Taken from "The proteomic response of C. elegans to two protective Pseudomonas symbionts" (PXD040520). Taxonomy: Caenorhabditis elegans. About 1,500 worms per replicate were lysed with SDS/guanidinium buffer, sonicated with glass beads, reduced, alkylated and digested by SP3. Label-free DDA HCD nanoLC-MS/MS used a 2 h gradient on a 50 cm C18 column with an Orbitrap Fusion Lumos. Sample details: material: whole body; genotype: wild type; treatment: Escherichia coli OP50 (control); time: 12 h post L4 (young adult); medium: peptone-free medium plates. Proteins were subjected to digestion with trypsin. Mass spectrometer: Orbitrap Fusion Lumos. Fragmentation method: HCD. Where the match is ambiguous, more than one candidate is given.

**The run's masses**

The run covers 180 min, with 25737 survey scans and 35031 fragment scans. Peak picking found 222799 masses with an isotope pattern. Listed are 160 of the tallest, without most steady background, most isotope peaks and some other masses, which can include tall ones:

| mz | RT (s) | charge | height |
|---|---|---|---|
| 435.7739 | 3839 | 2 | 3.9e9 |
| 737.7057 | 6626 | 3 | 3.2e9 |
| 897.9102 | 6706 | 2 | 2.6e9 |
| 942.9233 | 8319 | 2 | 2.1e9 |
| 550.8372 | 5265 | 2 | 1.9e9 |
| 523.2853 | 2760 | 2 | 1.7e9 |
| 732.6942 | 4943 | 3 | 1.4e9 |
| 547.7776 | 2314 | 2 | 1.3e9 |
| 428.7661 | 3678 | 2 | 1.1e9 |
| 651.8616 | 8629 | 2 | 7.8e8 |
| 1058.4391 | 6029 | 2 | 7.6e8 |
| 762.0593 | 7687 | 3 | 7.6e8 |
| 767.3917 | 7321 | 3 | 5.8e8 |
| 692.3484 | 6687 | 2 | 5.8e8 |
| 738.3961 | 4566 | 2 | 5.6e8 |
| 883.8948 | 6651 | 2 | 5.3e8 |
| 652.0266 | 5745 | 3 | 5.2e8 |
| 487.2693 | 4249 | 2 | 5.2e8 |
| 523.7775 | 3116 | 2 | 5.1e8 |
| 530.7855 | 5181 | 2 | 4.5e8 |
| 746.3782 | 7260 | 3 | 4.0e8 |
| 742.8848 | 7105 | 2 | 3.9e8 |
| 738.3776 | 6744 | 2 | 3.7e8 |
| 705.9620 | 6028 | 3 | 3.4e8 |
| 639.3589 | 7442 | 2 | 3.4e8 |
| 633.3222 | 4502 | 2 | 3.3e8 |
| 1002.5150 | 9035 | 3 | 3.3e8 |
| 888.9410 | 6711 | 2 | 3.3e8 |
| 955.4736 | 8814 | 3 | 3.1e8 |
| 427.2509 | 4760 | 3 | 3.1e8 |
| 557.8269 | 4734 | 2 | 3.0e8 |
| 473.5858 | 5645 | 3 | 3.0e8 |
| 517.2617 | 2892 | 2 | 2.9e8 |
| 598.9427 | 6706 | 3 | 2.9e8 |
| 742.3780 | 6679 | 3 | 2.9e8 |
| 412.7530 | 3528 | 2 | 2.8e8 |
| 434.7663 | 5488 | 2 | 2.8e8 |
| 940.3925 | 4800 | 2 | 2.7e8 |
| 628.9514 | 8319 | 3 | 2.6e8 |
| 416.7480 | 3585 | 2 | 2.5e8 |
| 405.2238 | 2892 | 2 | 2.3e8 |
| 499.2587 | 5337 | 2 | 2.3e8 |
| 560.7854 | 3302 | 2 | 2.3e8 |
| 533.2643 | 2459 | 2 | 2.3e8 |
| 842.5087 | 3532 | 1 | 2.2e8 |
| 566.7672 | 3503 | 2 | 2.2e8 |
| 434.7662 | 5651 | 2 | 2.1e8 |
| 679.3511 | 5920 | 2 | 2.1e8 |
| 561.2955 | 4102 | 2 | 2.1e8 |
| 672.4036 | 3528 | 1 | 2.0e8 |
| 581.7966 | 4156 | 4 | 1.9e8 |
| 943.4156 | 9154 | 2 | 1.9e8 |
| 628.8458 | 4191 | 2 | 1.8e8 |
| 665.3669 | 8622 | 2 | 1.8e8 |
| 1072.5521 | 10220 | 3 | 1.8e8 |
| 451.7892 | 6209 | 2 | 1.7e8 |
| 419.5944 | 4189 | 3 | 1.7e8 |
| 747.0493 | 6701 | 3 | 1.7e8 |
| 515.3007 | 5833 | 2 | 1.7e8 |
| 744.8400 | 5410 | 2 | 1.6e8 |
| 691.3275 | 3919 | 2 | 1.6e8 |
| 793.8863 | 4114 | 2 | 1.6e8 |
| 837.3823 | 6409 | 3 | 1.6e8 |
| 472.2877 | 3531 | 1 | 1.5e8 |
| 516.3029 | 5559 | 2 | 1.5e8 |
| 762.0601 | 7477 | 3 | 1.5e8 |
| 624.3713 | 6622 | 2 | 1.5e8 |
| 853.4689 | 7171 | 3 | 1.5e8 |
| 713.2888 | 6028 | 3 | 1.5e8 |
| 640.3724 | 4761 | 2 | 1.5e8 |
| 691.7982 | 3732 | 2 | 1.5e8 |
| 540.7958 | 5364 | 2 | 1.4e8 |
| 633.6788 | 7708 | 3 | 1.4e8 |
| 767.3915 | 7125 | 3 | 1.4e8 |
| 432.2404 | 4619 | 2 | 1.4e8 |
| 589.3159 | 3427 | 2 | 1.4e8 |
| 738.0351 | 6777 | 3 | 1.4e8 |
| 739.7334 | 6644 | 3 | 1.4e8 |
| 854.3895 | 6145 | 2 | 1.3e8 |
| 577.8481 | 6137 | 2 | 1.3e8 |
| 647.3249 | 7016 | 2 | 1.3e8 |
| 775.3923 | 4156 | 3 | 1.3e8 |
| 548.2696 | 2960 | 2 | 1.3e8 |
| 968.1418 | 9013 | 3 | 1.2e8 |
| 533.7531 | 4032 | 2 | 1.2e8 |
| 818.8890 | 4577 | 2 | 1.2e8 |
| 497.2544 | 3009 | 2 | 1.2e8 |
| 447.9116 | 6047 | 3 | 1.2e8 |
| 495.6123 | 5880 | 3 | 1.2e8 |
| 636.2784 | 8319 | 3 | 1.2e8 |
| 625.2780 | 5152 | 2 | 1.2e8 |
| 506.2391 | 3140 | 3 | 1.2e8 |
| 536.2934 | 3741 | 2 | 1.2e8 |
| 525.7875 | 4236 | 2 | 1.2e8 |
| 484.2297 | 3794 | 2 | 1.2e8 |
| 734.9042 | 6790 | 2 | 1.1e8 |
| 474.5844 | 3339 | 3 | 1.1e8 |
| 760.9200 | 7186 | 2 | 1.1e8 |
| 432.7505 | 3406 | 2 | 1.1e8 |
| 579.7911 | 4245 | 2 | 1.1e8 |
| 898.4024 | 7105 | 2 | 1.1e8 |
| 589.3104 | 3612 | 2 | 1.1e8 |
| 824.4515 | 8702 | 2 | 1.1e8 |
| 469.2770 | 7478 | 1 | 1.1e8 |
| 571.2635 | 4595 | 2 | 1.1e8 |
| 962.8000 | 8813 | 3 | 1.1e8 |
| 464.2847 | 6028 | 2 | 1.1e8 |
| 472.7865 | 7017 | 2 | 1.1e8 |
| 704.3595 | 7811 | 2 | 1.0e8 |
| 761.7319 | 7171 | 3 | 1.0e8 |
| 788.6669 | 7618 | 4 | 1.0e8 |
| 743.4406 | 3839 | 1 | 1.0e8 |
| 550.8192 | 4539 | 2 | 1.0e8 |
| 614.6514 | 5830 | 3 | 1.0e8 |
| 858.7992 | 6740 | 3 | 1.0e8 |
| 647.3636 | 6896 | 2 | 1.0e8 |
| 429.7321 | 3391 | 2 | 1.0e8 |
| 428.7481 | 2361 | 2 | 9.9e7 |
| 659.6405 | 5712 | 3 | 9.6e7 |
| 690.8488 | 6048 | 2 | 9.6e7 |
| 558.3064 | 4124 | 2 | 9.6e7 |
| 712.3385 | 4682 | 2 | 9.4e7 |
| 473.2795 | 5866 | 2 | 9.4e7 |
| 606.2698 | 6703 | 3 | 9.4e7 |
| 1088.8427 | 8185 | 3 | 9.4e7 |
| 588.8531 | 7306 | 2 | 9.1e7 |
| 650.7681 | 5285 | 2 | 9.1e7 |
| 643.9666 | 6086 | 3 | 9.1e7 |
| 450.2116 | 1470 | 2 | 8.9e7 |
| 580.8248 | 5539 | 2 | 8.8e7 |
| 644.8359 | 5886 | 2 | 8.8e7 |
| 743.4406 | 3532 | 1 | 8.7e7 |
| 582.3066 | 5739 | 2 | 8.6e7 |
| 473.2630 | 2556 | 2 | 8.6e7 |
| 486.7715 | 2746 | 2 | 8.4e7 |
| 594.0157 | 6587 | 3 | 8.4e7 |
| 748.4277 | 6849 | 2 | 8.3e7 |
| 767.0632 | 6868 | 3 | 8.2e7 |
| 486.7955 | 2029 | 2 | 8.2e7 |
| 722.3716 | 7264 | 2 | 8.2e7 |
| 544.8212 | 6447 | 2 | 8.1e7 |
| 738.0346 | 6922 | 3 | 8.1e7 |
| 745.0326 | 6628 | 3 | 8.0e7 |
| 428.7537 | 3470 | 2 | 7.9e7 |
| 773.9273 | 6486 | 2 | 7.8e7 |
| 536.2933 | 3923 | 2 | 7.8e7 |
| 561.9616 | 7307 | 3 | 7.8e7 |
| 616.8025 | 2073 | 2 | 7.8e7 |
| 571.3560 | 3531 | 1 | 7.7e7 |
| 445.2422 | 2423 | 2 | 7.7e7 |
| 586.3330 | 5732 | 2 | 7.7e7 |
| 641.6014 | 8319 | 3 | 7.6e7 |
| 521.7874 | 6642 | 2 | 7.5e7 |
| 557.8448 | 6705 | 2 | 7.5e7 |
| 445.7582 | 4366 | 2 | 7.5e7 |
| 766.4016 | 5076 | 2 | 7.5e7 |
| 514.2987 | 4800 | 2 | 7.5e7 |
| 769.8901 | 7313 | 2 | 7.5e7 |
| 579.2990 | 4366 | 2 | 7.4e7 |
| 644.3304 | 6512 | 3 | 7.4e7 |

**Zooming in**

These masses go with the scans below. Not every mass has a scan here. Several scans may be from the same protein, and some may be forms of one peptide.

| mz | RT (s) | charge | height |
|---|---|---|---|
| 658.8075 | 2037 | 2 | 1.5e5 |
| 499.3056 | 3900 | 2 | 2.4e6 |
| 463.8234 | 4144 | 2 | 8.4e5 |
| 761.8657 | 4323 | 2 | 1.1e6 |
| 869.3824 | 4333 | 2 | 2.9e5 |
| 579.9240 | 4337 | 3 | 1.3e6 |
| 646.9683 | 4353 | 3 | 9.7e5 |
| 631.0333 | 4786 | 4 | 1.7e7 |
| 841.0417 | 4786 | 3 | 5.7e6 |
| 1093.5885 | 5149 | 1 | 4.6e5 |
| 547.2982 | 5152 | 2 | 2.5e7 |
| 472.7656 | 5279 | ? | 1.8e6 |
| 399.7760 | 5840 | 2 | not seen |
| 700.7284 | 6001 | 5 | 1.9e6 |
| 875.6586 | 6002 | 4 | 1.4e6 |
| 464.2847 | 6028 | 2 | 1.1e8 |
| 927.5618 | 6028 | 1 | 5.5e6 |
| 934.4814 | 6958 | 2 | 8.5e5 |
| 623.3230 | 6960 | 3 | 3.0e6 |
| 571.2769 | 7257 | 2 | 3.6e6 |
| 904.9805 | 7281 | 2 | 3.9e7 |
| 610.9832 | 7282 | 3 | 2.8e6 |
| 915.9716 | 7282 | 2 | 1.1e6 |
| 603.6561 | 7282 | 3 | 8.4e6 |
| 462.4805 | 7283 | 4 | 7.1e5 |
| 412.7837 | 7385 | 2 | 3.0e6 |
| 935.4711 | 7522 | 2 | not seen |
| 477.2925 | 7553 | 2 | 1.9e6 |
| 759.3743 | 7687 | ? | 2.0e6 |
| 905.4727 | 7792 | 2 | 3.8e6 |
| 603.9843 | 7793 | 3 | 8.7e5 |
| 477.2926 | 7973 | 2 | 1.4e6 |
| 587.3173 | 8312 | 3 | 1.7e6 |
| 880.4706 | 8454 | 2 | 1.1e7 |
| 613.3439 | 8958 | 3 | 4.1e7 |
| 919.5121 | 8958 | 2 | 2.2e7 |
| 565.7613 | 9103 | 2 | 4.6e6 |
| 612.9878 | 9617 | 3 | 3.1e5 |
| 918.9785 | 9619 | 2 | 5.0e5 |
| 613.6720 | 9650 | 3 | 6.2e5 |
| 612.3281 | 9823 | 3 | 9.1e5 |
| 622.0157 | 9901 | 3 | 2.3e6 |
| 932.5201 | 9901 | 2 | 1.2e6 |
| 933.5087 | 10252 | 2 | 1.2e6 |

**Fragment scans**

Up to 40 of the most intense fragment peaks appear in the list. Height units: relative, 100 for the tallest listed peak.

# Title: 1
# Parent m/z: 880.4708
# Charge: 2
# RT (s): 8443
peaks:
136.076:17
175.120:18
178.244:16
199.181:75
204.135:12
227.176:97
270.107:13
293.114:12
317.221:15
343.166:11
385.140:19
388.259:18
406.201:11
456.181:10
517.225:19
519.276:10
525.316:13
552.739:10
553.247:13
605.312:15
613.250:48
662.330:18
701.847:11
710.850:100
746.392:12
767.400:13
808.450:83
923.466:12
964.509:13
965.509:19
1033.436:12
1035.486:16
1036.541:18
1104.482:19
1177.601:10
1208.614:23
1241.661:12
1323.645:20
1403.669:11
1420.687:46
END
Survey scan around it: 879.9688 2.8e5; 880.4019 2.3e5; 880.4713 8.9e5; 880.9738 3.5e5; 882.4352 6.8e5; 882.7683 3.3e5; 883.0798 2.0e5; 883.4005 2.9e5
Ranking:
* ILLPN[+0.9840]GDIDPWHALGK: firm
Fragment matches: a2 at 199.181, y2 at 204.135, b2 at 227.176, internal PN[+0.9840]G at 270.107, y3 at 317.221, internal PN[+0.9840]GD at 385.140, y4 at 388.259, y5 at 525.316, internal PN[+0.9840]GDID at 613.250, y12^2 at 662.330, y13-18^2 at 701.847, y13^2 at 710.850, y14^2 at 767.400, y7 at 808.450, y8 at 923.466, y9 at 1036.541, y11 at 1208.614, y12 at 1323.645, y13-17 at 1403.669, y13 at 1420.687

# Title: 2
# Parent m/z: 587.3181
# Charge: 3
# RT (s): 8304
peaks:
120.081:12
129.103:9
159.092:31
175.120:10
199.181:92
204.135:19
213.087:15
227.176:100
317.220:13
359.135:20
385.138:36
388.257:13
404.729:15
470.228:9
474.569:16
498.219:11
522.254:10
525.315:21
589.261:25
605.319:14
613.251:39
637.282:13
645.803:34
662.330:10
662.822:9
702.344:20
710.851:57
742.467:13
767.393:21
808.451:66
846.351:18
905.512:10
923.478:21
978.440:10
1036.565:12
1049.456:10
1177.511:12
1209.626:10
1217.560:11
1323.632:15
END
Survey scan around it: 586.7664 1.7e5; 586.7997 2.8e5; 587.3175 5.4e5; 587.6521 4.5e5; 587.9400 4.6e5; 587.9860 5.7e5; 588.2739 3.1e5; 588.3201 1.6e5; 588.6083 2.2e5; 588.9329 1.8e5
Same neutral mass as scan 1, in a different charge state, but 2 min earlier. Shared peaks include scan 1's y4, y5, y7, y8, y12, y12^2, y13^2 and y14^2.
Ranking:
* ILLPN[+0.9840]GDIDPWHALGK: good
Fragment matches: y1-18 at 129.103, W immonium at 159.092, a2 at 199.181, y2 at 204.135, internal PN[+0.9840] at 213.087, b2 at 227.176, y3 at 317.220, internal PN[+0.9840]GD at 385.138, y4 at 388.257, y7^2 at 404.729, internal PN[+0.9840]GDI at 498.219, y5 at 525.315, internal PWHAL at 605.319, internal PN[+0.9840]GDID at 613.251, y12^2 at 662.330, y13-17^2 at 702.344, y13^2 at 710.851, y14^2 at 767.393, y7 at 808.451, y8 at 923.478, y9 at 1036.565, y12 at 1323.632

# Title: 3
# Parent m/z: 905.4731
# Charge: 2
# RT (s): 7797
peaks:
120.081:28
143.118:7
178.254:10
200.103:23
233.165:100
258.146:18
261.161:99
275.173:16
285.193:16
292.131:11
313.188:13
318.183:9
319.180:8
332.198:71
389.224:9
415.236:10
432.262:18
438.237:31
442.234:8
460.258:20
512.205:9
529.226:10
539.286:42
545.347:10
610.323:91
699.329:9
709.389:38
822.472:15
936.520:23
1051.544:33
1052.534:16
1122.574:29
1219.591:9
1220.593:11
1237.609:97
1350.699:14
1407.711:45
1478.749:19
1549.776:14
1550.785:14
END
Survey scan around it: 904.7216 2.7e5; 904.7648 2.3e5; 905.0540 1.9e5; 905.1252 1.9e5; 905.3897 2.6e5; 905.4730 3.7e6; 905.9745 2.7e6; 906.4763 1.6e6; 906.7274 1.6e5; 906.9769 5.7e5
Ranking:
* FLAAGLN[+0.9840]ADNLVATYQK: firm
Fragment matches: F immonium at 120.081, internal AAG at 200.103, a2 at 233.165, y2-17 at 258.146, b2 at 261.161, y2 at 275.173, internal YQ at 292.131, internal LAAG at 313.188, b3 at 332.198, a5 at 432.262, y3 at 438.237, internal DNLV at 442.234, b5 at 460.258, y4 at 539.286, y5 at 610.323, y6 at 709.389, y7 at 822.472, y8 at 936.520, y9 at 1051.544, y10 at 1122.574, y11-18 at 1219.591, y11-17 at 1220.593, y11 at 1237.609, y12 at 1350.699, y13 at 1407.711, y14 at 1478.749, y15 at 1549.776, y15+i at 1550.785

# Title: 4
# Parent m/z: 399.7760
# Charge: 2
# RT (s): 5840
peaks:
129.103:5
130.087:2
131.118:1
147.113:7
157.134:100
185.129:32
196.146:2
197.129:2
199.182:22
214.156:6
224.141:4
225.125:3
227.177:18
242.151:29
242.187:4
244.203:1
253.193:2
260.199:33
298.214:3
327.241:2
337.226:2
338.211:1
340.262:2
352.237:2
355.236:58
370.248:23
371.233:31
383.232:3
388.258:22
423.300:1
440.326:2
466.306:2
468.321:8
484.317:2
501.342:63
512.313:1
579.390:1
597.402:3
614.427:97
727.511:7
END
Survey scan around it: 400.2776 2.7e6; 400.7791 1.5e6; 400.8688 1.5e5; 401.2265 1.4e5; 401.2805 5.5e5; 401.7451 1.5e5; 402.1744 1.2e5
Ranking:
* ALLLQLK: firm
Fragment matches: y1-18 at 129.103, y1-17 at 130.087, y1 at 147.113, a2 at 157.134, b2 at 185.129, internal LL-28 at 199.182, internal LQ-28 at 214.156, internal LL at 227.177, internal LQ at 242.151, y2-18 at 242.187, y2 at 260.199, b3 at 298.214, internal LLL at 340.262, internal LLQ at 355.236, y3-18 at 370.248, y3-17 at 371.233, y3 at 388.258, internal LLLQ at 468.321, y4-17 at 484.317, y4 at 501.342, y5-17 at 597.402, y5 at 614.427, y6 at 727.511

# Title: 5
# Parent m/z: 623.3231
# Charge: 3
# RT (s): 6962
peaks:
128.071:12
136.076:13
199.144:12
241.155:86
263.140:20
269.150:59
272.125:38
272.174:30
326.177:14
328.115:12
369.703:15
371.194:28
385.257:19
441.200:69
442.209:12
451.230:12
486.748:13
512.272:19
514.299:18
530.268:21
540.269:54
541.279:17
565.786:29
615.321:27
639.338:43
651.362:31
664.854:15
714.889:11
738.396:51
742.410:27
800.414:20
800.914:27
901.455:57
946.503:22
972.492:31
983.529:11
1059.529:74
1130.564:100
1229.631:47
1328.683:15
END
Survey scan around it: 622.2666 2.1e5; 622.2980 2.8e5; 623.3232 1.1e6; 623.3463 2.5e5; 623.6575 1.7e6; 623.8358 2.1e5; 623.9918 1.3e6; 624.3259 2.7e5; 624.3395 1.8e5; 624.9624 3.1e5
Ranking:
* [+26.0157]-IEGDVVVASAYSHELPR: good
Fragment matches: Y immonium at 136.076, internal VV at 199.144, a2 at 241.155, b2 at 269.150, internal GDV at 272.125, y2 at 272.174, b3 at 326.177, y6^2 at 369.703, internal GDVV at 371.194, y3 at 385.257, b4 at 441.200, y7^2 at 451.230, y8^2 at 486.748, a5 at 512.272, y4 at 514.299, y9^2 at 530.268, b5 at 540.269, y10^2 at 565.786, y11^2 at 615.321, b6 at 639.338, y5 at 651.362, y12^2 at 664.854, y15^2 at 800.414, y15^2+i at 800.914, y7 at 901.455, y8 at 972.492, y9 at 1059.529, b11 at 1130.564, y11 at 1229.631

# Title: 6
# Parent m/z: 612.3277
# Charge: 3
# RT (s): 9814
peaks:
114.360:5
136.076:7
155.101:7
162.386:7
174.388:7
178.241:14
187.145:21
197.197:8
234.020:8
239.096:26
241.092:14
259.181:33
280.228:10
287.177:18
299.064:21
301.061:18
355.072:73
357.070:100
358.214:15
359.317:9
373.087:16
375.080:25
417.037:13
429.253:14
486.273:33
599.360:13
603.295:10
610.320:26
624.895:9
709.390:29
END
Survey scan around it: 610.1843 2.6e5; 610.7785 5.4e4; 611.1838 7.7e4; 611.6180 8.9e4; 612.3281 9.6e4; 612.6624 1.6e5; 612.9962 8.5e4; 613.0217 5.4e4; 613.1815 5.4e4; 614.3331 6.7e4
Ranking:
* [+26.0157]-FLAAGLNADNLVATYQK: tentative
Fragment matches: Y immonium at 136.076, a2 at 259.181, b2 at 287.177, b3 at 358.214, b4 at 429.253, b5 at 486.273, b6 at 599.360, y5 at 610.320, y6 at 709.390

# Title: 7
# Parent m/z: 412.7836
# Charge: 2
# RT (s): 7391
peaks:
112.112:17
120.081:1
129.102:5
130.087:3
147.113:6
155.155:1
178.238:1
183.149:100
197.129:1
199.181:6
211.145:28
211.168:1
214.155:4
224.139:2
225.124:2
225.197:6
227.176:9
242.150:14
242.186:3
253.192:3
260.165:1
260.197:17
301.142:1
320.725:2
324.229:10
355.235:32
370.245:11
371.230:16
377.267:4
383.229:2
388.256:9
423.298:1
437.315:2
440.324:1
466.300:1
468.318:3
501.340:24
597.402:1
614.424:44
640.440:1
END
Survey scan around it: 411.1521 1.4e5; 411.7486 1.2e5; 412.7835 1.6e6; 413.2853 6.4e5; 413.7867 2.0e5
Compared with scan 4, this peptide measures about 26.02 Da heavier. Shared peaks include scan 4's y1, y2, y3, y4 and y5. Shifted by that mass: that scan's b2 to 211.145, b3 to 324.229.
Ranking:
* [+26.0157]-ALLLQLK: fair
Fragment matches: y1-18 at 129.102, y1-17 at 130.087, y1 at 147.113, a2 at 183.149, internal LL-28 at 199.181, b2 at 211.145, internal LQ-28 at 214.155, internal LL at 227.176, internal LQ at 242.150, y2-18 at 242.186, y2 at 260.197, b3 at 324.229, internal LLQ at 355.235, y3-18 at 370.245, y3-17 at 371.230, y3 at 388.256, b4 at 437.315, internal LLLQ at 468.318, y4 at 501.340, y5-17 at 597.402, y5 at 614.424

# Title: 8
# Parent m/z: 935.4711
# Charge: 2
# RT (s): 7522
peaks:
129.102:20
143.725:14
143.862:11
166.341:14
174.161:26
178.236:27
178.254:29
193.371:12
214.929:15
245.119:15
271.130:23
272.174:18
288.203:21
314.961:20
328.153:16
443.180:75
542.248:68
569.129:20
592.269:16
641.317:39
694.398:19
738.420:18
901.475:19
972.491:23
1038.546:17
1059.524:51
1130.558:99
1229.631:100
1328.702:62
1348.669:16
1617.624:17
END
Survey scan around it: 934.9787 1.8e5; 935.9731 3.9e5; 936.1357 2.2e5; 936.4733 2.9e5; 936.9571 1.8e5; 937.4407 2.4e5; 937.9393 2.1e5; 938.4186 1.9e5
Relative to scan 5, the neutral mass is about 1.98 Da heavier. Recurring here: scan 5's y2, y8, y9 and y11. Shifted by that mass: scan 5's b2 to 271.130, b3 to 328.153, b4 to 443.180, b5 to 542.248, b6 to 641.317.
Ranking:
* [+27.9949]-IEGDVVVASAYSHELPR: good
Fragment matches: b2 at 271.130, y2 at 272.174, b3 at 328.153, b4 at 443.180, b5 at 542.248, b6 at 641.317, y8 at 972.491, y9 at 1059.524, y10 at 1130.558, y11 at 1229.631, y12 at 1328.702

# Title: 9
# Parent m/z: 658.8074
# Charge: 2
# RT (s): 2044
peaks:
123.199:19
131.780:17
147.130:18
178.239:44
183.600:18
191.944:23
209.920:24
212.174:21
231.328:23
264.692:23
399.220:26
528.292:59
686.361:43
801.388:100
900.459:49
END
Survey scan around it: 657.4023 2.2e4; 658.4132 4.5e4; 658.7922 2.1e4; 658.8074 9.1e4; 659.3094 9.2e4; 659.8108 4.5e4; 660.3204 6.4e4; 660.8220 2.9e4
Ranking:
* ESAEVDSAPAAGGR: good
Fragment matches: y6 at 528.292, y8 at 686.361, y9 at 801.388, y10 at 900.459

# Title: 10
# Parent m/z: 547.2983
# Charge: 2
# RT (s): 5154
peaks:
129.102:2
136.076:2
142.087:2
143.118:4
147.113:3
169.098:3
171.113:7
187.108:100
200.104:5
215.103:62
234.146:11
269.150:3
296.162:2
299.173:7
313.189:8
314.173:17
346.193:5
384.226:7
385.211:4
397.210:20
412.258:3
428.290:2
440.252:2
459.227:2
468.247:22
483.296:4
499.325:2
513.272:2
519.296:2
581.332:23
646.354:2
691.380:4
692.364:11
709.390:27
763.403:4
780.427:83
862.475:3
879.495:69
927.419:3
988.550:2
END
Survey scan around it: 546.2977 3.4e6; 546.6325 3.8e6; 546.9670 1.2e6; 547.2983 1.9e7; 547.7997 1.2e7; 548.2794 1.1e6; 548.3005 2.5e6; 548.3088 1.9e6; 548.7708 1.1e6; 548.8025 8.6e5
Ranking:
* DVVAQLAYSK: firm
Fragment matches: y1-18 at 129.102, Y immonium at 136.076, internal VA-28 at 143.118, y1 at 147.113, internal VA at 171.113, a2 at 187.108, internal AQ at 200.104, b2 at 215.103, y2 at 234.146, b3-18 at 296.162, internal VAQ at 299.173, internal AQL at 313.189, b3 at 314.173, y6-18^2 at 346.193, internal AQLA at 384.226, b4 at 385.211, y3 at 397.210, internal VAQL at 412.258, y8^2 at 440.252, y4 at 468.247, b5 at 513.272, y5 at 581.332, y6-18 at 691.380, y6-17 at 692.364, y6 at 709.390, y7-17 at 763.403, y7 at 780.427, y8-17 at 862.475, y8 at 879.495

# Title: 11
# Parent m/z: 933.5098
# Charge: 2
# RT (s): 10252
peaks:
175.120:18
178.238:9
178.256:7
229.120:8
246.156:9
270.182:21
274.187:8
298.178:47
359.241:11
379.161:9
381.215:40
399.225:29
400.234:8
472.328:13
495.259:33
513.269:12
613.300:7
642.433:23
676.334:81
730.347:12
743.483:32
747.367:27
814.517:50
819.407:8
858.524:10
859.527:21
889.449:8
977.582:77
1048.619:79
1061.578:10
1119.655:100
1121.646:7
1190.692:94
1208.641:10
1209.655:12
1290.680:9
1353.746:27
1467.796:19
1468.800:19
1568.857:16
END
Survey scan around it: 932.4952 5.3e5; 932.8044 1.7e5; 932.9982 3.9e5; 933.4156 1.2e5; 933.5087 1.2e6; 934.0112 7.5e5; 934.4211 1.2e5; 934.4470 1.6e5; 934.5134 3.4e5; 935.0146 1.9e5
Ranking:
* [+27.9949]-VGLTNYAAAYATGLLLAR: good
Fragment matches: y1 at 175.120, y2 at 246.156, a3 at 270.182, b3 at 298.178, y3 at 359.241, internal TNY at 379.161, b4-18 at 381.215, b4 at 399.225, y4 at 472.328, b5-18 at 495.259, b5 at 513.269, y6 at 642.433, b6 at 676.334, b7-17 at 730.347, y7 at 743.483, b7 at 747.367, y8 at 814.517, b9 at 889.449, y9 at 977.582, y10 at 1048.619, y11 at 1119.655, y12 at 1190.692, y13 at 1353.746, y14 at 1467.796, y14+i at 1468.800, y15 at 1568.857

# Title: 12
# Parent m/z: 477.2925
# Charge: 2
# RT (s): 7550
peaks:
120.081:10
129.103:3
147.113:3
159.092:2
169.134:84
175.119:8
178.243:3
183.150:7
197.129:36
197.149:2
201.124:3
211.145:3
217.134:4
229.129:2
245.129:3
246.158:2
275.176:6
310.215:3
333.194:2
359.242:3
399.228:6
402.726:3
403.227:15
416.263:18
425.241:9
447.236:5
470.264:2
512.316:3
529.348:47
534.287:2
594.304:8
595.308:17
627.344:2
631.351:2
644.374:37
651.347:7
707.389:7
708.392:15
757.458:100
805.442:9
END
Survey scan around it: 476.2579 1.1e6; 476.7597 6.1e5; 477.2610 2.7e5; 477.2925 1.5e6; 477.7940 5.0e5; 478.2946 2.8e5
Ranking:
* [+26.0157]-AVLDIGLAR: good
Fragment matches: a2 at 169.134, y1 at 175.119, b2 at 197.129, y2-17 at 229.129, y2 at 246.158, b3 at 310.215, y3 at 359.242, internal LDIG at 399.228, y4 at 416.263, b4 at 425.241, y5-17 at 512.316, y5 at 529.348, y6-17 at 627.344, y6 at 644.374, y7 at 757.458

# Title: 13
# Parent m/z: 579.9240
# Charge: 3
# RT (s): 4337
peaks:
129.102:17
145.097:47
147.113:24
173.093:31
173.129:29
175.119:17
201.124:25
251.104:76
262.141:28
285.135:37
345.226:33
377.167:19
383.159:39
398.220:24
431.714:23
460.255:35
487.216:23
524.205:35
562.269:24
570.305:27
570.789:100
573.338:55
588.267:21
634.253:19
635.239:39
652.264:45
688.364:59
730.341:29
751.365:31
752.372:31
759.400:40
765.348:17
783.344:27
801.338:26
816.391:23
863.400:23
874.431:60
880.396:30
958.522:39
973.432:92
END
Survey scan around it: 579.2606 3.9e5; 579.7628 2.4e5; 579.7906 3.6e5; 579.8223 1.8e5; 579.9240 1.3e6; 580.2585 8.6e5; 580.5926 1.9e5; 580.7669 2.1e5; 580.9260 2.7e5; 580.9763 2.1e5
Ranking:
* TAFHLC[+57.0215]QDIQM[+15.9949]DDK: firm
Fragment matches: y1-18 at 129.102, a2 at 145.097, y1 at 147.113, b2 at 173.093, y2 at 262.141, y3 at 377.167, internal FHL at 398.220, b8^2 at 487.216, y4 at 524.205, b5 at 570.305, y5-64 at 588.267, y5-18 at 634.253, y5-17 at 635.239, y5 at 652.264, b6 at 730.341, y6 at 765.348, y12^2 at 783.344, b8 at 973.432

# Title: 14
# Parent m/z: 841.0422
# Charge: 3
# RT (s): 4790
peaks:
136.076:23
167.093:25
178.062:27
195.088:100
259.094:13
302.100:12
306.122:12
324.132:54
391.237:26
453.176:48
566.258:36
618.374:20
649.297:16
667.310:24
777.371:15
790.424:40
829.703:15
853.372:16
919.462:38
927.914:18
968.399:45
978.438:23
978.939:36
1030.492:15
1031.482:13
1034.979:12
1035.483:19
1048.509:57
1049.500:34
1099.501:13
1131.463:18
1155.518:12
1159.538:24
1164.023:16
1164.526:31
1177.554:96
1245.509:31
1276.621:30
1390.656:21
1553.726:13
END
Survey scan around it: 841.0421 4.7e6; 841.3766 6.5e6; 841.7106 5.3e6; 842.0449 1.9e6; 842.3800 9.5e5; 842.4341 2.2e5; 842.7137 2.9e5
Ranking:
* GHEELTGEDYNVEEEGDRAPFK: firm
Fragment matches: Y immonium at 136.076, a2 at 167.093, b2 at 195.088, internal EE at 259.094, internal GED at 302.100, b3-18 at 306.122, b3 at 324.132, y3 at 391.237, b4 at 453.176, b5 at 566.258, y5 at 618.374, b6-18 at 649.297, b6 at 667.310, y13^2 at 777.371, y7 at 790.424, b8 at 853.372, y8 at 919.462, y16^2 at 927.914, b9 at 968.399, y17^2 at 978.438, y17^2+i at 978.939, y9-18 at 1030.492, y9-17 at 1031.482, y18^2 at 1034.979, y18^2+i at 1035.483, y9 at 1048.509, y19^2 at 1099.501, b10 at 1131.463, y20-17^2 at 1155.518, y10-18 at 1159.538, y20^2 at 1164.023, y20^2+i at 1164.526, y10 at 1177.554, b11 at 1245.509, y11 at 1276.621, y12 at 1390.656, y13 at 1553.726

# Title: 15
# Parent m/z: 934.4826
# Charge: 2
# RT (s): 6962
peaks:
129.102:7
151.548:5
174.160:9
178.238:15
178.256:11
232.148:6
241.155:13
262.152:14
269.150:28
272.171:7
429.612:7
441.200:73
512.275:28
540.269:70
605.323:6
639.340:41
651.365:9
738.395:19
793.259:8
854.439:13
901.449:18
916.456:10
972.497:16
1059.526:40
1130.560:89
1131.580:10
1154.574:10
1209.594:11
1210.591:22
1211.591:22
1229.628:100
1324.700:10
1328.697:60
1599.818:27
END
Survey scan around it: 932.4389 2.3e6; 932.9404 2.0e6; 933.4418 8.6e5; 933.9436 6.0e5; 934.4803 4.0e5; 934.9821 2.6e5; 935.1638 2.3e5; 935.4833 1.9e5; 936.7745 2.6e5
The same neutral mass as scan 5, at another charge and at about the same time. Shared peaks include scan 5's b6, b11, y2, y5, y7, y8, y9 and y11.
Ranking:
* [+26.0157]-IEGDVVVASAYSHELPR: good
Fragment matches: a2 at 241.155, b2 at 269.150, y2 at 272.171, b4 at 441.200, a5 at 512.275, b5 at 540.269, b6 at 639.340, y5 at 651.365, b7 at 738.395, y7 at 901.449, y8 at 972.497, y9 at 1059.526, b11 at 1130.560, y11 at 1229.628, y12 at 1328.697, y15 at 1599.818

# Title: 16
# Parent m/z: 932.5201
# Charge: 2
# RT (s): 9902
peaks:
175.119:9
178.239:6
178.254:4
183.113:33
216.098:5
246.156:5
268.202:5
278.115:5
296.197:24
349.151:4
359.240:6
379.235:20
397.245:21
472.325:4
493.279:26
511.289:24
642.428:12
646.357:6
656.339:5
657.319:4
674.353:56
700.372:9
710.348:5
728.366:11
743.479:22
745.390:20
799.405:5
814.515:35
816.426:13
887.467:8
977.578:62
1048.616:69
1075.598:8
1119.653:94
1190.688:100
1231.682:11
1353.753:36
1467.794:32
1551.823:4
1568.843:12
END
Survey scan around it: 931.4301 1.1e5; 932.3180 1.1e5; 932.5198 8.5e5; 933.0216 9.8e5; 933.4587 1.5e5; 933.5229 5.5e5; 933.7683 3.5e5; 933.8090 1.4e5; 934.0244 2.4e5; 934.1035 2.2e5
Against scan 11, the neutral mass is about 1.98 Da lighter. The peaks in common include that scan's y8, y9, y10, y11, y12, y13, y14 and y15. Moved by the same mass: that scan's b3 to 296.197, b4 to 397.245, b5 to 511.289, b6 to 674.353, b7 to 745.390.
Ranking:
* [+26.0157]-VGLTNYAAAYATGLLLAR: good
Fragment matches: y1 at 175.119, b2 at 183.113, internal TN at 216.098, y2 at 246.156, a3 at 268.202, internal NY at 278.115, b3 at 296.197, internal NYA at 349.151, y3 at 359.240, b4-18 at 379.235, b4 at 397.245, y4 at 472.325, b5-18 at 493.279, b5 at 511.289, y6 at 642.428, a6 at 646.357, b6-18 at 656.339, b6-17 at 657.319, b6 at 674.353, b7-17 at 728.366, y7 at 743.479, b7 at 745.390, b8-17 at 799.405, y8 at 814.515, b8 at 816.426, b9 at 887.467, y9 at 977.578, y10 at 1048.616, y11 at 1119.653, y12 at 1190.688, y13 at 1353.753, y14 at 1467.794, y15-17 at 1551.823, y15 at 1568.843

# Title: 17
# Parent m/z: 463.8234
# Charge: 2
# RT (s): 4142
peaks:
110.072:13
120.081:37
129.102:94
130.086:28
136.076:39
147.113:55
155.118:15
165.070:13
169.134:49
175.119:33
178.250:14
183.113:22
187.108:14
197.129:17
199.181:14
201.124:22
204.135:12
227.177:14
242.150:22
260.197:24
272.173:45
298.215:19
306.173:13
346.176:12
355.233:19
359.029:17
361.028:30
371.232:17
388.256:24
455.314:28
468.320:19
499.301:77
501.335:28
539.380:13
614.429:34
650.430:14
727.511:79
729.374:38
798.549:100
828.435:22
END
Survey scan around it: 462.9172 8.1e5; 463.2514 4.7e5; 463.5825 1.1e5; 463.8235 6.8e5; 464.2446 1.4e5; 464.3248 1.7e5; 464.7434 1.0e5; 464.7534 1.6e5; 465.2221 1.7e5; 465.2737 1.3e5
Relative to scan 4, this peptide measures about 128.09 Da heavier. Shared peaks include that scan's y1, y2, y3, y4, y5 and y6.
Ranking:
* KALLLQLK: firm
Fragment matches: y1-18 at 129.102, y1-17 at 130.086, y1 at 147.113, b2-17 at 183.113, y2 at 260.197, internal ALL at 298.215, internal LLQ at 355.233, y3-17 at 371.232, y3 at 388.256, parent-17^2 at 455.314, internal LLLQ at 468.320, y4 at 501.335, y5 at 614.429, b6-17 at 650.430, y6 at 727.511, y7 at 798.549

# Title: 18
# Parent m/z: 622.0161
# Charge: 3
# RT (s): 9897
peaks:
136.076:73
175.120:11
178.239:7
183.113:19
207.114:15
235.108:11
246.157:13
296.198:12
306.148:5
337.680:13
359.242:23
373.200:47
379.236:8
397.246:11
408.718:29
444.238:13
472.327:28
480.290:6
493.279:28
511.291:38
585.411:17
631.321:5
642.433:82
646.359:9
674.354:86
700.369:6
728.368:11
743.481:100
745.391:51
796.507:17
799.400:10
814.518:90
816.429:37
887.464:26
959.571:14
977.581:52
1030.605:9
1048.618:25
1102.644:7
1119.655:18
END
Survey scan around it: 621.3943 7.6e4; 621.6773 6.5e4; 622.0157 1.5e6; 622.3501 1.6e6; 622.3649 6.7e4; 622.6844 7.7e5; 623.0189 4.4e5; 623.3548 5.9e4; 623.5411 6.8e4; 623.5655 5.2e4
The same neutral mass as scan 16, at another charge and at about the same time. Recurring here: scan 16's y3, y4, y6, y7, y8, y9, y10 and y11.
Ranking:
* [+26.0157]-VGLTNYAAAYATGLLLAR: good
Fragment matches: Y immonium at 136.076, y1 at 175.120, b2 at 183.113, internal YA-28 at 207.114, internal YA at 235.108, y2 at 246.157, b3 at 296.198, internal YAA at 306.148, y3 at 359.242, b4-18 at 379.236, b4 at 397.246, y4 at 472.327, y9-18^2 at 480.290, b5-18 at 493.279, b5 at 511.291, y5 at 585.411, y6 at 642.433, a6 at 646.359, b6 at 674.354, b7-17 at 728.368, y7 at 743.481, b7 at 745.391, y8-18 at 796.507, b8-17 at 799.400, y8 at 814.518, b8 at 816.429, b9 at 887.464, y9-18 at 959.571, y9 at 977.581, y10-18 at 1030.605, y10 at 1048.618, y11 at 1119.655

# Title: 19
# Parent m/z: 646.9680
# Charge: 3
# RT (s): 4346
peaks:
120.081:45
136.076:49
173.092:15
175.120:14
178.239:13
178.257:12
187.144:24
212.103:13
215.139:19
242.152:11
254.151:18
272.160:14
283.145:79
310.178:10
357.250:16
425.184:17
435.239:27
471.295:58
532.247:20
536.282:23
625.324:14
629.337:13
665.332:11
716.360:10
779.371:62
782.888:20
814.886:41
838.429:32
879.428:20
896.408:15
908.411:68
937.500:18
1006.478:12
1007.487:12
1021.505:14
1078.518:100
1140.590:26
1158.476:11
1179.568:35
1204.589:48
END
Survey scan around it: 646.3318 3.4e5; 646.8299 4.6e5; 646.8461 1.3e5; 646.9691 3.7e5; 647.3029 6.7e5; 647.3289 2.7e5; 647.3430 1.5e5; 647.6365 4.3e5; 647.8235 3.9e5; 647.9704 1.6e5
Ranking:
* FYGETHPTSDM[+15.9949]SVPNLK: good
Fragment matches: F immonium at 120.081, Y immonium at 136.076, a2 at 283.145, y4 at 471.295, y15-64^2 at 782.888, y15^2 at 814.886, y16^2 at 896.408, y9 at 1006.478, y9+i at 1007.487, y11-64 at 1140.590, y11 at 1204.589
Looks chimeric with: ITGLENETPYR (2+), giving y1 at 175.120, b2 at 215.139, b3 at 272.160, y3 at 435.239, y4 at 536.282, y6 at 779.371, y7 at 908.411, y9 at 1078.518, y10 at 1179.568

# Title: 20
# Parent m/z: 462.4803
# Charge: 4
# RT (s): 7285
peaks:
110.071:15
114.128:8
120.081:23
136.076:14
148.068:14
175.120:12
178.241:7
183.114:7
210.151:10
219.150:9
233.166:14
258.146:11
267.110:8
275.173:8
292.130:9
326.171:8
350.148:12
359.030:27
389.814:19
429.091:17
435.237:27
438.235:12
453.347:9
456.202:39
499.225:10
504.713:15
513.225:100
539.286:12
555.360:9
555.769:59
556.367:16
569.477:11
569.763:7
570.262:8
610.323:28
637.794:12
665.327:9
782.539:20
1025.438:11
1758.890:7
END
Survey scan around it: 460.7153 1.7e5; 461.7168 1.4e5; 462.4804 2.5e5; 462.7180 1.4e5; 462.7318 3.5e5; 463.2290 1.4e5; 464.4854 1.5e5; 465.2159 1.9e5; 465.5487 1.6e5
Ranking:
* FLAAGLNADNLVATYQK with a calcium ion in place of two protons (+37.947 Da); the site is not settled: tentative
Fragment matches: F immonium at 120.081, Y immonium at 136.076, a2 at 233.166, y2-17 at 258.146, y2 at 275.173, y3 at 438.235, y4 at 539.286, y5 at 610.323, y11^2 at 637.794, b10 at 1025.438

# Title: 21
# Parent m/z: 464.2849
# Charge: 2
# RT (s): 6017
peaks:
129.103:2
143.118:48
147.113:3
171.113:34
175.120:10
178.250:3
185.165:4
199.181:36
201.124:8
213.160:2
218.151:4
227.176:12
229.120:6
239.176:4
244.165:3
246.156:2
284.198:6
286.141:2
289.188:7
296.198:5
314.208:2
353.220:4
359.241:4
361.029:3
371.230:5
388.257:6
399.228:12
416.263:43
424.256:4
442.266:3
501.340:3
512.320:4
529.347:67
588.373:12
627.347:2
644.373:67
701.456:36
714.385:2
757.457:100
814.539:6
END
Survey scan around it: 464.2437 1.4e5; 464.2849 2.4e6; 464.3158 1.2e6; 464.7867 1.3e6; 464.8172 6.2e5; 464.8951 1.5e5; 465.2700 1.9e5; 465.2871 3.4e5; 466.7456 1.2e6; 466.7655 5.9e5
Relative to scan 12, the neutral mass is about 26.02 Da lighter. Recurring here: scan 12's y1, y2, y3, y4, y5, y6 and y7. Moved by the same mass: that scan's b2 to 171.113, b3 to 284.198, b4 to 399.228.
Ranking:
* AVLDIGLAR: firm
Fragment matches: a2 at 143.118, b2 at 171.113, y1 at 175.120, internal VL-28 at 185.165, internal LD-28 at 201.124, internal VL at 213.160, internal LD at 229.120, y2 at 246.156, b3 at 284.198, internal DIG at 286.141, y3 at 359.241, a4 at 371.230, b4 at 399.228, y4 at 416.263, y5-17 at 512.320, y5 at 529.347, y6-17 at 627.347, y6 at 644.373, y7 at 757.457

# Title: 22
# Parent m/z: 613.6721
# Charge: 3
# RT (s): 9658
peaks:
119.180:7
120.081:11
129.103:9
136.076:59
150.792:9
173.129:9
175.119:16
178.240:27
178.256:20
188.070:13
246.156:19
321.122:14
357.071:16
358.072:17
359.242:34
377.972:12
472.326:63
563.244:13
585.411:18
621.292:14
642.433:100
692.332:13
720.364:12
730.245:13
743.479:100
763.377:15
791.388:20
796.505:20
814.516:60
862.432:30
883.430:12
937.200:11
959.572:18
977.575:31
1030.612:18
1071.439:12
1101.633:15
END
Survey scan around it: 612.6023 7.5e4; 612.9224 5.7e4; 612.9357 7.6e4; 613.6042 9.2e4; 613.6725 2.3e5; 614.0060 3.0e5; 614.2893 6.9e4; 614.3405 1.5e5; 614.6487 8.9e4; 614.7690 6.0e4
Against scan 16, this peptide measures about 25.03 Da lighter. Shared peaks include scan 16's y1, y2, y3, y4, y6, y7, y8 and y9. Shifted by that mass: that scan's b7 to 720.364, b8 to 791.388, b9 to 862.432.
Ranking:
* VGLTN[+0.9840]YAAAYATGLLLAR: good
Fragment matches: a2 at 129.103, Y immonium at 136.076, y1 at 175.119, y2 at 246.156, y3 at 359.242, y4 at 472.326, y5 at 585.411, y6 at 642.433, b7 at 720.364, y7 at 743.479, b8 at 791.388, y8-18 at 796.505, y8 at 814.516, b9 at 862.432, y9-18 at 959.572, y9 at 977.575, y10-18 at 1030.612, y11-18 at 1101.633

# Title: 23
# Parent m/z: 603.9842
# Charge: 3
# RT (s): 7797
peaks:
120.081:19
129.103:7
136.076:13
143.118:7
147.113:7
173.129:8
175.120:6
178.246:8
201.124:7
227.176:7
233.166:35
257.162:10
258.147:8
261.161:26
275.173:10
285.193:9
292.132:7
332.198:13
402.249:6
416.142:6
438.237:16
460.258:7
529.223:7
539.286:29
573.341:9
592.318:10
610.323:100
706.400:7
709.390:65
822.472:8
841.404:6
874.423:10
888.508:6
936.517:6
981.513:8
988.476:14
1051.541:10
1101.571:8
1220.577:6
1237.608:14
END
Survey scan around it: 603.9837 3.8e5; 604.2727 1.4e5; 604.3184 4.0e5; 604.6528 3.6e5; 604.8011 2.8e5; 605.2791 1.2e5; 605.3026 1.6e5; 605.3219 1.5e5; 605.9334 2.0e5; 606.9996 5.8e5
The same neutral mass as scan 3, at another charge and at about the same time. Recurring here: that scan's y3, y4, y5, y6, y7, y8, y9 and y11.
Ranking:
* FLAAGLN[+0.9840]ADNLVATYQK: good
Fragment matches: F immonium at 120.081, y1-18 at 129.103, Y immonium at 136.076, y1 at 147.113, a2 at 233.166, y2-18 at 257.162, y2-17 at 258.147, b2 at 261.161, y2 at 275.173, internal YQ at 292.132, b3 at 332.198, internal N[+0.9840]ADN at 416.142, y3 at 438.237, b5 at 460.258, y4 at 539.286, b6 at 573.341, y5 at 610.323, y6 at 709.390, y7 at 822.472, y8 at 936.517, b10 at 988.476, y9 at 1051.541, b11 at 1101.571, y11-17 at 1220.577, y11 at 1237.608

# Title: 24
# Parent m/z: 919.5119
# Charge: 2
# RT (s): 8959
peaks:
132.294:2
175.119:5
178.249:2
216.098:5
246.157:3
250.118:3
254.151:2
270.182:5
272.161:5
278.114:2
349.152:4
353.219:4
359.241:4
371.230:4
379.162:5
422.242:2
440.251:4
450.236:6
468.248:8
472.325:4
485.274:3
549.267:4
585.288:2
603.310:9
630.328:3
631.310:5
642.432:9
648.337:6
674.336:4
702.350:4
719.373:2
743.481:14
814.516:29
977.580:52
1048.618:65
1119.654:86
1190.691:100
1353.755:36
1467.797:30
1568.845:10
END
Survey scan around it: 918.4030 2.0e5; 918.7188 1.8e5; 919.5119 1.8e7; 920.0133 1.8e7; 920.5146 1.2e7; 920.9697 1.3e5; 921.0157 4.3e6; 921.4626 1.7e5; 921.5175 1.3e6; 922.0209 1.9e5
Relative to scan 22, this peptide measures about 0.99 Da lighter. Recurring here: scan 22's y1, y2, y3, y4, y6, y7, y8 and y9. Shifted by that mass: scan 22's b7 to 719.373.
Ranking:
* VGLTNYAAAYATGLLLAR: firm
Fragment matches: y1 at 175.119, internal TN at 216.098, y2 at 246.157, internal NY-28 at 250.118, internal GLT-18 at 254.151, b3 at 270.182, internal GLT at 272.161, internal NY at 278.114, internal NYA at 349.152, b4-18 at 353.219, y3 at 359.241, b4 at 371.230, internal TNY at 379.162, b5-17 at 468.248, y4 at 472.325, b5 at 485.274, b6-18 at 630.328, b6-17 at 631.310, y6 at 642.432, b6 at 648.337, b7-17 at 702.350, b7 at 719.373, y7 at 743.481, y8 at 814.516, y9 at 977.580, y10 at 1048.618, y11 at 1119.654, y12 at 1190.691, y13 at 1353.755, y14 at 1467.797, y15 at 1568.845

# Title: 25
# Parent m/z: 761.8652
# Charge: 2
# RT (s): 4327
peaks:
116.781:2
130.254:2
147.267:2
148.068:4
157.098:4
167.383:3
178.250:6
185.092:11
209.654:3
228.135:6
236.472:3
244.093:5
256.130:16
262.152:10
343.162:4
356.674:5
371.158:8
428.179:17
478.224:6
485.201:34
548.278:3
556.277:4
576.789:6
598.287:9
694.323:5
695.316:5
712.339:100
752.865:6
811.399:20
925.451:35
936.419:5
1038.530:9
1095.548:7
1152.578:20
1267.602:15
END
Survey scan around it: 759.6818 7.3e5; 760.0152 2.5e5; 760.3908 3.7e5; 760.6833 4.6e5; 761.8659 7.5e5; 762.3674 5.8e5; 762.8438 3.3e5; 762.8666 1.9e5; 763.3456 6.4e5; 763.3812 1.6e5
Ranking:
* [+27.9949]-GVADGGINVPHSESR: good
Fragment matches: a2 at 157.098, b2 at 185.092, a3 at 228.135, internal ADG at 244.093, b3 at 256.130, y2 at 262.152, a4 at 343.162, b4 at 371.158, b5 at 428.179, y4 at 478.224, b6 at 485.201, y10^2 at 548.278, y11^2 at 576.789, b7 at 598.287, b8-18 at 694.323, y6-17 at 695.316, b8 at 712.339, parent-18^2 at 752.865, b9 at 811.399, y8 at 925.451, y9 at 1038.530, y10 at 1095.548, y11 at 1152.578, y12 at 1267.602

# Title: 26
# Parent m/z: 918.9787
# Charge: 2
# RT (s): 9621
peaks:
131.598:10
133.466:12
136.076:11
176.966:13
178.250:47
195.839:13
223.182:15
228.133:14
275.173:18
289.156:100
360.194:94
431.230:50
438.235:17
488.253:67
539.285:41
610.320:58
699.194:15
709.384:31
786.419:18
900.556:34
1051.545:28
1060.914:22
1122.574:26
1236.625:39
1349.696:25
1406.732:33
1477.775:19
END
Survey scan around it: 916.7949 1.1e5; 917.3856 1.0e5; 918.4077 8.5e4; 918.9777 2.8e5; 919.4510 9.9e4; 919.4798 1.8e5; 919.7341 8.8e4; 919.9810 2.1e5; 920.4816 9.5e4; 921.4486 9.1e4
Relative to scan 3, the neutral mass is about 27.01 Da heavier. The peaks in common include that scan's y2, y3, y4, y5, y6, y9 and y10.
Ranking:
* [+27.9949]-FLAAGLNADNLVATYQK: good
Fragment matches: Y immonium at 136.076, internal LN at 228.133, y2 at 275.173, b2 at 289.156, b3 at 360.194, b4 at 431.230, y3 at 438.235, b5 at 488.253, y4 at 539.285, y5 at 610.320, y6 at 709.384, b8 at 786.419, y9 at 1051.545, y10 at 1122.574, y11 at 1236.625, y12 at 1349.696, y13 at 1406.732, y14 at 1477.775

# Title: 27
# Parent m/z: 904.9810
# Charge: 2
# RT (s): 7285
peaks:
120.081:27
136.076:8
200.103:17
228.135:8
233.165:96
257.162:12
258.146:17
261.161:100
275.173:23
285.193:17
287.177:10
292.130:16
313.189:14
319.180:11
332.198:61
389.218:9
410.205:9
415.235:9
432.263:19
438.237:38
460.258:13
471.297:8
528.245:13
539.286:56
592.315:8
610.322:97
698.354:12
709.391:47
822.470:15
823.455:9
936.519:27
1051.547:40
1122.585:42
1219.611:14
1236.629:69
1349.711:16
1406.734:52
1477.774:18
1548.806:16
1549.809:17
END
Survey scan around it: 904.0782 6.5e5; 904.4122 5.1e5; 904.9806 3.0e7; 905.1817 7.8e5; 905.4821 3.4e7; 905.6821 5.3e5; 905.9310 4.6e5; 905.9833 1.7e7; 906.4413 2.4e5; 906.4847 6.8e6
Against scan 23, the neutral mass is about 0.98 Da lighter. The peaks in common include scan 23's y2, y3, y4, y5, y6, y7, y8 and y9. Shifted by that mass: scan 23's y11 to 1236.629.
Ranking:
* FLAAGLNADNLVATYQK: firm
Fragment matches: F immonium at 120.081, Y immonium at 136.076, internal AAG at 200.103, internal LN at 228.135, a2 at 233.165, y2-18 at 257.162, y2-17 at 258.146, b2 at 261.161, y2 at 275.173, internal YQ at 292.130, internal LAAG at 313.189, b3 at 332.198, a5 at 432.263, y3 at 438.237, b5 at 460.258, y4 at 539.286, y5-18 at 592.315, y5 at 610.322, y6 at 709.391, y7 at 822.470, y8 at 936.519, y9 at 1051.547, y10 at 1122.585, y11-17 at 1219.611, y11 at 1236.629, y12 at 1349.711, y13 at 1406.734, y14 at 1477.774, y15 at 1548.806, y15+i at 1549.809

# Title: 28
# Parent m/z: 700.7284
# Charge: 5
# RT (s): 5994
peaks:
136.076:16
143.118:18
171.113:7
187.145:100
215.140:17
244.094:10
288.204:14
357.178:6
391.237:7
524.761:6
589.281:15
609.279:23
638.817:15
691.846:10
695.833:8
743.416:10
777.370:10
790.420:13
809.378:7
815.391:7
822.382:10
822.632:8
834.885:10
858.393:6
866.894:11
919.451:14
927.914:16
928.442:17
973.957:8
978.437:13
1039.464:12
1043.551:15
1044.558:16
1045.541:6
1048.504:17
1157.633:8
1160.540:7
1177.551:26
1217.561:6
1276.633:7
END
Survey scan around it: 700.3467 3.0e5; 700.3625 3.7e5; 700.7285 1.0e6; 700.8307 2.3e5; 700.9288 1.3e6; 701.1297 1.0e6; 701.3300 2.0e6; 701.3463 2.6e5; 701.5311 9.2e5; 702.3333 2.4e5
Against scan 14, the neutral mass is about 978.50 Da heavier. The peaks in common include scan 14's y7, y8, y9, y10, y11, y13^2, y16^2 and y17^2.
Ranking:
* TIGLDSTYKGHEELTGEDYNVEEEGDRAPFK: good
Fragment matches: Y immonium at 136.076, internal IG-28 at 143.118, internal IG at 171.113, a2 at 187.145, b2 at 215.140, y3 at 391.237, y9^2 at 524.761, y10^2 at 589.281, y11^2 at 638.817, y12^2 at 695.833, y13^2 at 777.370, y7 at 790.420, y14^2 at 834.885, y8 at 919.451, y16^2 at 927.914, b18^2 at 973.957, y17^2 at 978.437, y9 at 1048.504, y10-17 at 1160.540, y10 at 1177.551, b22-18^2 at 1217.561, y11 at 1276.633

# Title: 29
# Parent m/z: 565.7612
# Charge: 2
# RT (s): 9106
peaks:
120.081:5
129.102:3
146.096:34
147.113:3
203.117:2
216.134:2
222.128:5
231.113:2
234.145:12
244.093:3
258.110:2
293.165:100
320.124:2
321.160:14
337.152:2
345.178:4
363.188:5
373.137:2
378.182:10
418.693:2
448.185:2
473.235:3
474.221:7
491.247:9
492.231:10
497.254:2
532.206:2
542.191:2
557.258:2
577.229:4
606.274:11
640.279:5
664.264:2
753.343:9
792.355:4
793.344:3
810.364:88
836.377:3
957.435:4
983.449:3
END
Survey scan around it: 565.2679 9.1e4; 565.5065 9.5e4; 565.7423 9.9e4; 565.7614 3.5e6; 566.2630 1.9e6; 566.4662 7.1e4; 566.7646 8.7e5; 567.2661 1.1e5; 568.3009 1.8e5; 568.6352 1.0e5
Ranking:
* [+26.0157]-FFGFDQESK: tentative
Fragment matches: F immonium at 120.081, y1-18 at 129.102, a1 at 146.096, y1 at 147.113, y2-18 at 216.134, y2 at 234.145, internal DQ at 244.093, internal QE at 258.110, a2 at 293.165, internal GFD at 320.124, b2 at 321.160, y3-18 at 345.178, y3 at 363.188, internal DQE at 373.137, b3 at 378.182, internal GFDQ at 448.185, y4-18 at 473.235, y4-17 at 474.221, y4 at 491.247, y5 at 606.274, b5 at 640.279, y6 at 753.343, y7-18 at 792.355, y7-17 at 793.344, y7 at 810.364, y8 at 957.435

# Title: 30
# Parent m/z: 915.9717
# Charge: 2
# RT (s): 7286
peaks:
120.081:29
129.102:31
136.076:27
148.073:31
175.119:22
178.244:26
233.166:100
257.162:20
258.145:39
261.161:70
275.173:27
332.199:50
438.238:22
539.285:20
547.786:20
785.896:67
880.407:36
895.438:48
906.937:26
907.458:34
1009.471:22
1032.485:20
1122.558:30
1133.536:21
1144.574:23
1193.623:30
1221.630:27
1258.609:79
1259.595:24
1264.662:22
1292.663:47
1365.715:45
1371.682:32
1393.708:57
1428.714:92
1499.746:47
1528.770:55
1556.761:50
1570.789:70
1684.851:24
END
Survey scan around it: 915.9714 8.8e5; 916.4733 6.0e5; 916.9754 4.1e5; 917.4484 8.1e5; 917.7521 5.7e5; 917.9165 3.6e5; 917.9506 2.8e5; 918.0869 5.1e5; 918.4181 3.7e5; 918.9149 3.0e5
Against scan 27, the neutral mass is about 21.98 Da heavier. Shared peaks include that scan's b2, b3, y2, y3 and y4. Shifted by that mass: that scan's y10 to 1144.574, y11 to 1258.609, y12 to 1371.682, y13 to 1428.714, y14 to 1499.746.
Ranking:
* FLAAGLNADNLVATYQK and a sodium ion in place of a proton (+21.982 Da), position not fixed by the fragments: good
Fragment matches: F immonium at 120.081, y1-18 at 129.102, Y immonium at 136.076, a2 at 233.166, y2-18 at 257.162, y2-17 at 258.145, b2 at 261.161, y2 at 275.173, b3 at 332.199, y3 at 438.238, y4 at 539.285, y15^2 at 785.896, b9 at 895.438, parent-17^2 at 907.458, b10 at 1009.471, b11 at 1122.558, y10 at 1144.574, b12 at 1221.630, y11 at 1258.609, a13 at 1264.662, b13 at 1292.663, a14 at 1365.715, y12 at 1371.682, b14 at 1393.708, y13 at 1428.714, y14 at 1499.746, b15 at 1556.761, y15 at 1570.789, b16 at 1684.851

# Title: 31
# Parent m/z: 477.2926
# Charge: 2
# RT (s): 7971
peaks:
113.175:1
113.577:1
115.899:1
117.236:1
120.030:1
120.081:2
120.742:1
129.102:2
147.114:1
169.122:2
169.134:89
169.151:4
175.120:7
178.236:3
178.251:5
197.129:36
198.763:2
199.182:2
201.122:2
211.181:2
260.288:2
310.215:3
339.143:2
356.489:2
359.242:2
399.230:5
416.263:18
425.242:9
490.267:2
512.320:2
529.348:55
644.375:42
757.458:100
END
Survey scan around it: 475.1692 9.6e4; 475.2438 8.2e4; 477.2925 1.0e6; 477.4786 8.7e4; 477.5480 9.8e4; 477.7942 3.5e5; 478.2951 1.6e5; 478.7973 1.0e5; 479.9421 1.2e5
The same precursor as scan 12, but 7 min later. Recurring here: that scan's b3, b4, y1, y3, y4, y5, y6 and y7.
Ranking:
* [+26.0157]-AVLDIGLAR: good
Fragment matches: a2 at 169.134, y1 at 175.120, b2 at 197.129, b3 at 310.215, y3 at 359.242, y4 at 416.263, b4 at 425.242, y5-17 at 512.320, y5 at 529.348, y6 at 644.375, y7 at 757.458

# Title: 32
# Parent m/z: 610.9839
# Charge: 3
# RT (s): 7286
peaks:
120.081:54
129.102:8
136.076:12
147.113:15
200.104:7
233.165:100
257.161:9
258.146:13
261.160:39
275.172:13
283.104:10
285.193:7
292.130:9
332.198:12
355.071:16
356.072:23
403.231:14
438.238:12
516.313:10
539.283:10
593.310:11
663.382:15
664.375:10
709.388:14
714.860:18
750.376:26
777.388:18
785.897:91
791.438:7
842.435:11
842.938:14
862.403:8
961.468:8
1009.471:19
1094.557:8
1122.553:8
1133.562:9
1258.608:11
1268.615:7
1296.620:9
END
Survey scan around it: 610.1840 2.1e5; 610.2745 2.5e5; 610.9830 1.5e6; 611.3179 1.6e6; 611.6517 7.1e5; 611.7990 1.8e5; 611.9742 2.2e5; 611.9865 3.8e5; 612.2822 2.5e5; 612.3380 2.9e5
Same neutral mass as scan 30, in a different charge state and at about the same time. Shared peaks include that scan's b3, b10, b11, y2, y3, y4, y11 and y15^2.
Ranking:
* FLAAGLNADNLVATYQK and a sodium ion in place of a proton (+21.982 Da), position not fixed by the fragments: good
Fragment matches: F immonium at 120.081, y1-18 at 129.102, Y immonium at 136.076, y1 at 147.113, internal AAG at 200.104, a2 at 233.165, y2-18 at 257.161, y2-17 at 258.146, b2 at 261.160, y2 at 275.172, internal YQ at 292.130, b3 at 332.198, b4 at 403.231, y3 at 438.238, y4 at 539.283, y6 at 709.388, y13^2 at 714.860, y14^2 at 750.376, y15-17^2 at 777.388, y15^2 at 785.897, y16^2 at 842.435, y16^2+i at 842.938, b10 at 1009.471, a11 at 1094.557, b11 at 1122.553, y11 at 1258.608

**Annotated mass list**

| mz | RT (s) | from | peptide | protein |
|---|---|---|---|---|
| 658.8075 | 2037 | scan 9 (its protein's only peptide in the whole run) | ESAEVDSAPAAGGR | Proteoglycan 4 (Q23330) (rests on one peptide) |
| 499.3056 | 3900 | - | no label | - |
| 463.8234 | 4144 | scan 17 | KALLLQLK | rpl-5 |
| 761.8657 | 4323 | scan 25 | [+27.9949]-GVADGGINVPHSESR | rpl-5 |
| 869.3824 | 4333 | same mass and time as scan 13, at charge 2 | TAFHLC[+57.0215]QDIQM[+15.9949]DDK | K12H4.7 |
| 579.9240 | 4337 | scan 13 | TAFHLC[+57.0215]QDIQM[+15.9949]DDK | K12H4.7 |
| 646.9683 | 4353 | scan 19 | FYGETHPTSDM[+15.9949]SVPNLK | K12H4.7 |
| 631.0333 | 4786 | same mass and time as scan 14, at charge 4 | GHEELTGEDYNVEEEGDRAPFK | rpl-5 |
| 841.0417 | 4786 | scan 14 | GHEELTGEDYNVEEEGDRAPFK | rpl-5 |
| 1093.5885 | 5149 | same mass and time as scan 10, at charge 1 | DVVAQLAYSK | rpl-5 |
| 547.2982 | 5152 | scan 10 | DVVAQLAYSK | rpl-5 |
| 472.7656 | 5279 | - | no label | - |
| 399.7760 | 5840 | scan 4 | ALLLQLK | rpl-5 |
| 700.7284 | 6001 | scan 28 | TIGLDSTYKGHEELTGEDYNVEEEGDRAPFK | rpl-5 |
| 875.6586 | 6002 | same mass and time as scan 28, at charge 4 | TIGLDSTYKGHEELTGEDYNVEEEGDRAPFK | rpl-5 |
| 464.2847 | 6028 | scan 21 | AVLDIGLAR | rpl-5 |
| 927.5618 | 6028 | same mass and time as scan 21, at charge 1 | AVLDIGLAR | rpl-5 |
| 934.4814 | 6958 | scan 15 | [+26.0157]-IEGDVVVASAYSHELPR | rpl-5 |
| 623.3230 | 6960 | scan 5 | [+26.0157]-IEGDVVVASAYSHELPR | rpl-5 |
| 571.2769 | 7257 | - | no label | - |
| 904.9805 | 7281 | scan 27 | FLAAGLNADNLVATYQK | rpl-5 |
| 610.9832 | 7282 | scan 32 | FLAAGLNADNLVATYQK and a sodium ion in place of a proton (+21.982 Da), position not fixed by the fragments | rpl-5 |
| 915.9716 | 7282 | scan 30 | FLAAGLNADNLVATYQK with a sodium ion in place of a proton (+21.982 Da) (unlocalised) | rpl-5 |
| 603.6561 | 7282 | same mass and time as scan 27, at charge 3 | FLAAGLNADNLVATYQK | rpl-5 |
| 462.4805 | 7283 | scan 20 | FLAAGLNADNLVATYQK with a calcium ion in place of two protons (+37.947 Da); the site is not settled (only a guess) | rpl-5, if the peptide is right |
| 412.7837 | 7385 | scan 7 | [+26.0157]-ALLLQLK (uncertain) | rpl-5, if the peptide is right |
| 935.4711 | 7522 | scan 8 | [+27.9949]-IEGDVVVASAYSHELPR | rpl-5 |
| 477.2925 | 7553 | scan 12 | [+26.0157]-AVLDIGLAR | rpl-5 |
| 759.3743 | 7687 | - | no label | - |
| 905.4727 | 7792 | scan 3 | FLAAGLN[+0.9840]ADNLVATYQK | rpl-5 |
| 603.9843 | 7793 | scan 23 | FLAAGLN[+0.9840]ADNLVATYQK | rpl-5 |
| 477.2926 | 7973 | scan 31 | [+26.0157]-AVLDIGLAR | rpl-5 |
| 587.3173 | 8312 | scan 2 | ILLPN[+0.9840]GDIDPWHALGK | K12H4.7 |
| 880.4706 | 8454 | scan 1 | ILLPN[+0.9840]GDIDPWHALGK | K12H4.7 |
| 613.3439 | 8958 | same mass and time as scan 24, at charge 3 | VGLTNYAAAYATGLLLAR | rpl-5 |
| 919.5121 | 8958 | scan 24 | VGLTNYAAAYATGLLLAR | rpl-5 |
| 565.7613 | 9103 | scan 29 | [+26.0157]-FFGFDQESK (only a guess) | rpl-5, if the peptide is right |
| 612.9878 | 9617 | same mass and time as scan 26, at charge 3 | [+27.9949]-FLAAGLNADNLVATYQK | rpl-5 |
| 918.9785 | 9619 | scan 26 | [+27.9949]-FLAAGLNADNLVATYQK | rpl-5 |
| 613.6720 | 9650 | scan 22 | VGLTN[+0.9840]YAAAYATGLLLAR | rpl-5 |
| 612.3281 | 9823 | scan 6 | [+26.0157]-FLAAGLNADNLVATYQK (only a guess) | rpl-5, if the peptide is right |
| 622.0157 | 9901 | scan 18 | [+26.0157]-VGLTNYAAAYATGLLLAR | rpl-5 |
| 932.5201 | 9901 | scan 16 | [+26.0157]-VGLTNYAAAYATGLLLAR | rpl-5 |
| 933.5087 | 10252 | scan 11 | [+27.9949]-VGLTNYAAAYATGLLLAR | rpl-5 |

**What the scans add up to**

- Scans 1, 2, 13 and 19: 3 peptides of Putative serine protease K12H4.7 (K12H4.7, P34528). These scans cover residues 135-151, 264-277 and 444-459 of its 510 residues.
- Scans 3, 4, 5, 8, 10, 11, 12, 14, 15, 16, 17, 18, 21, 22, 23, 24, 25, 26, 27, 28, 30, 31 and 32: 10 peptides of Large ribosomal subunit protein uL18 (rpl-5, P49405). These scans cover residues 59-85, 90-107, 112-151, 164-178, 225-241 and 282-289 of its 293 residues. Scans 6, 7, 20 and 29 may belong here too.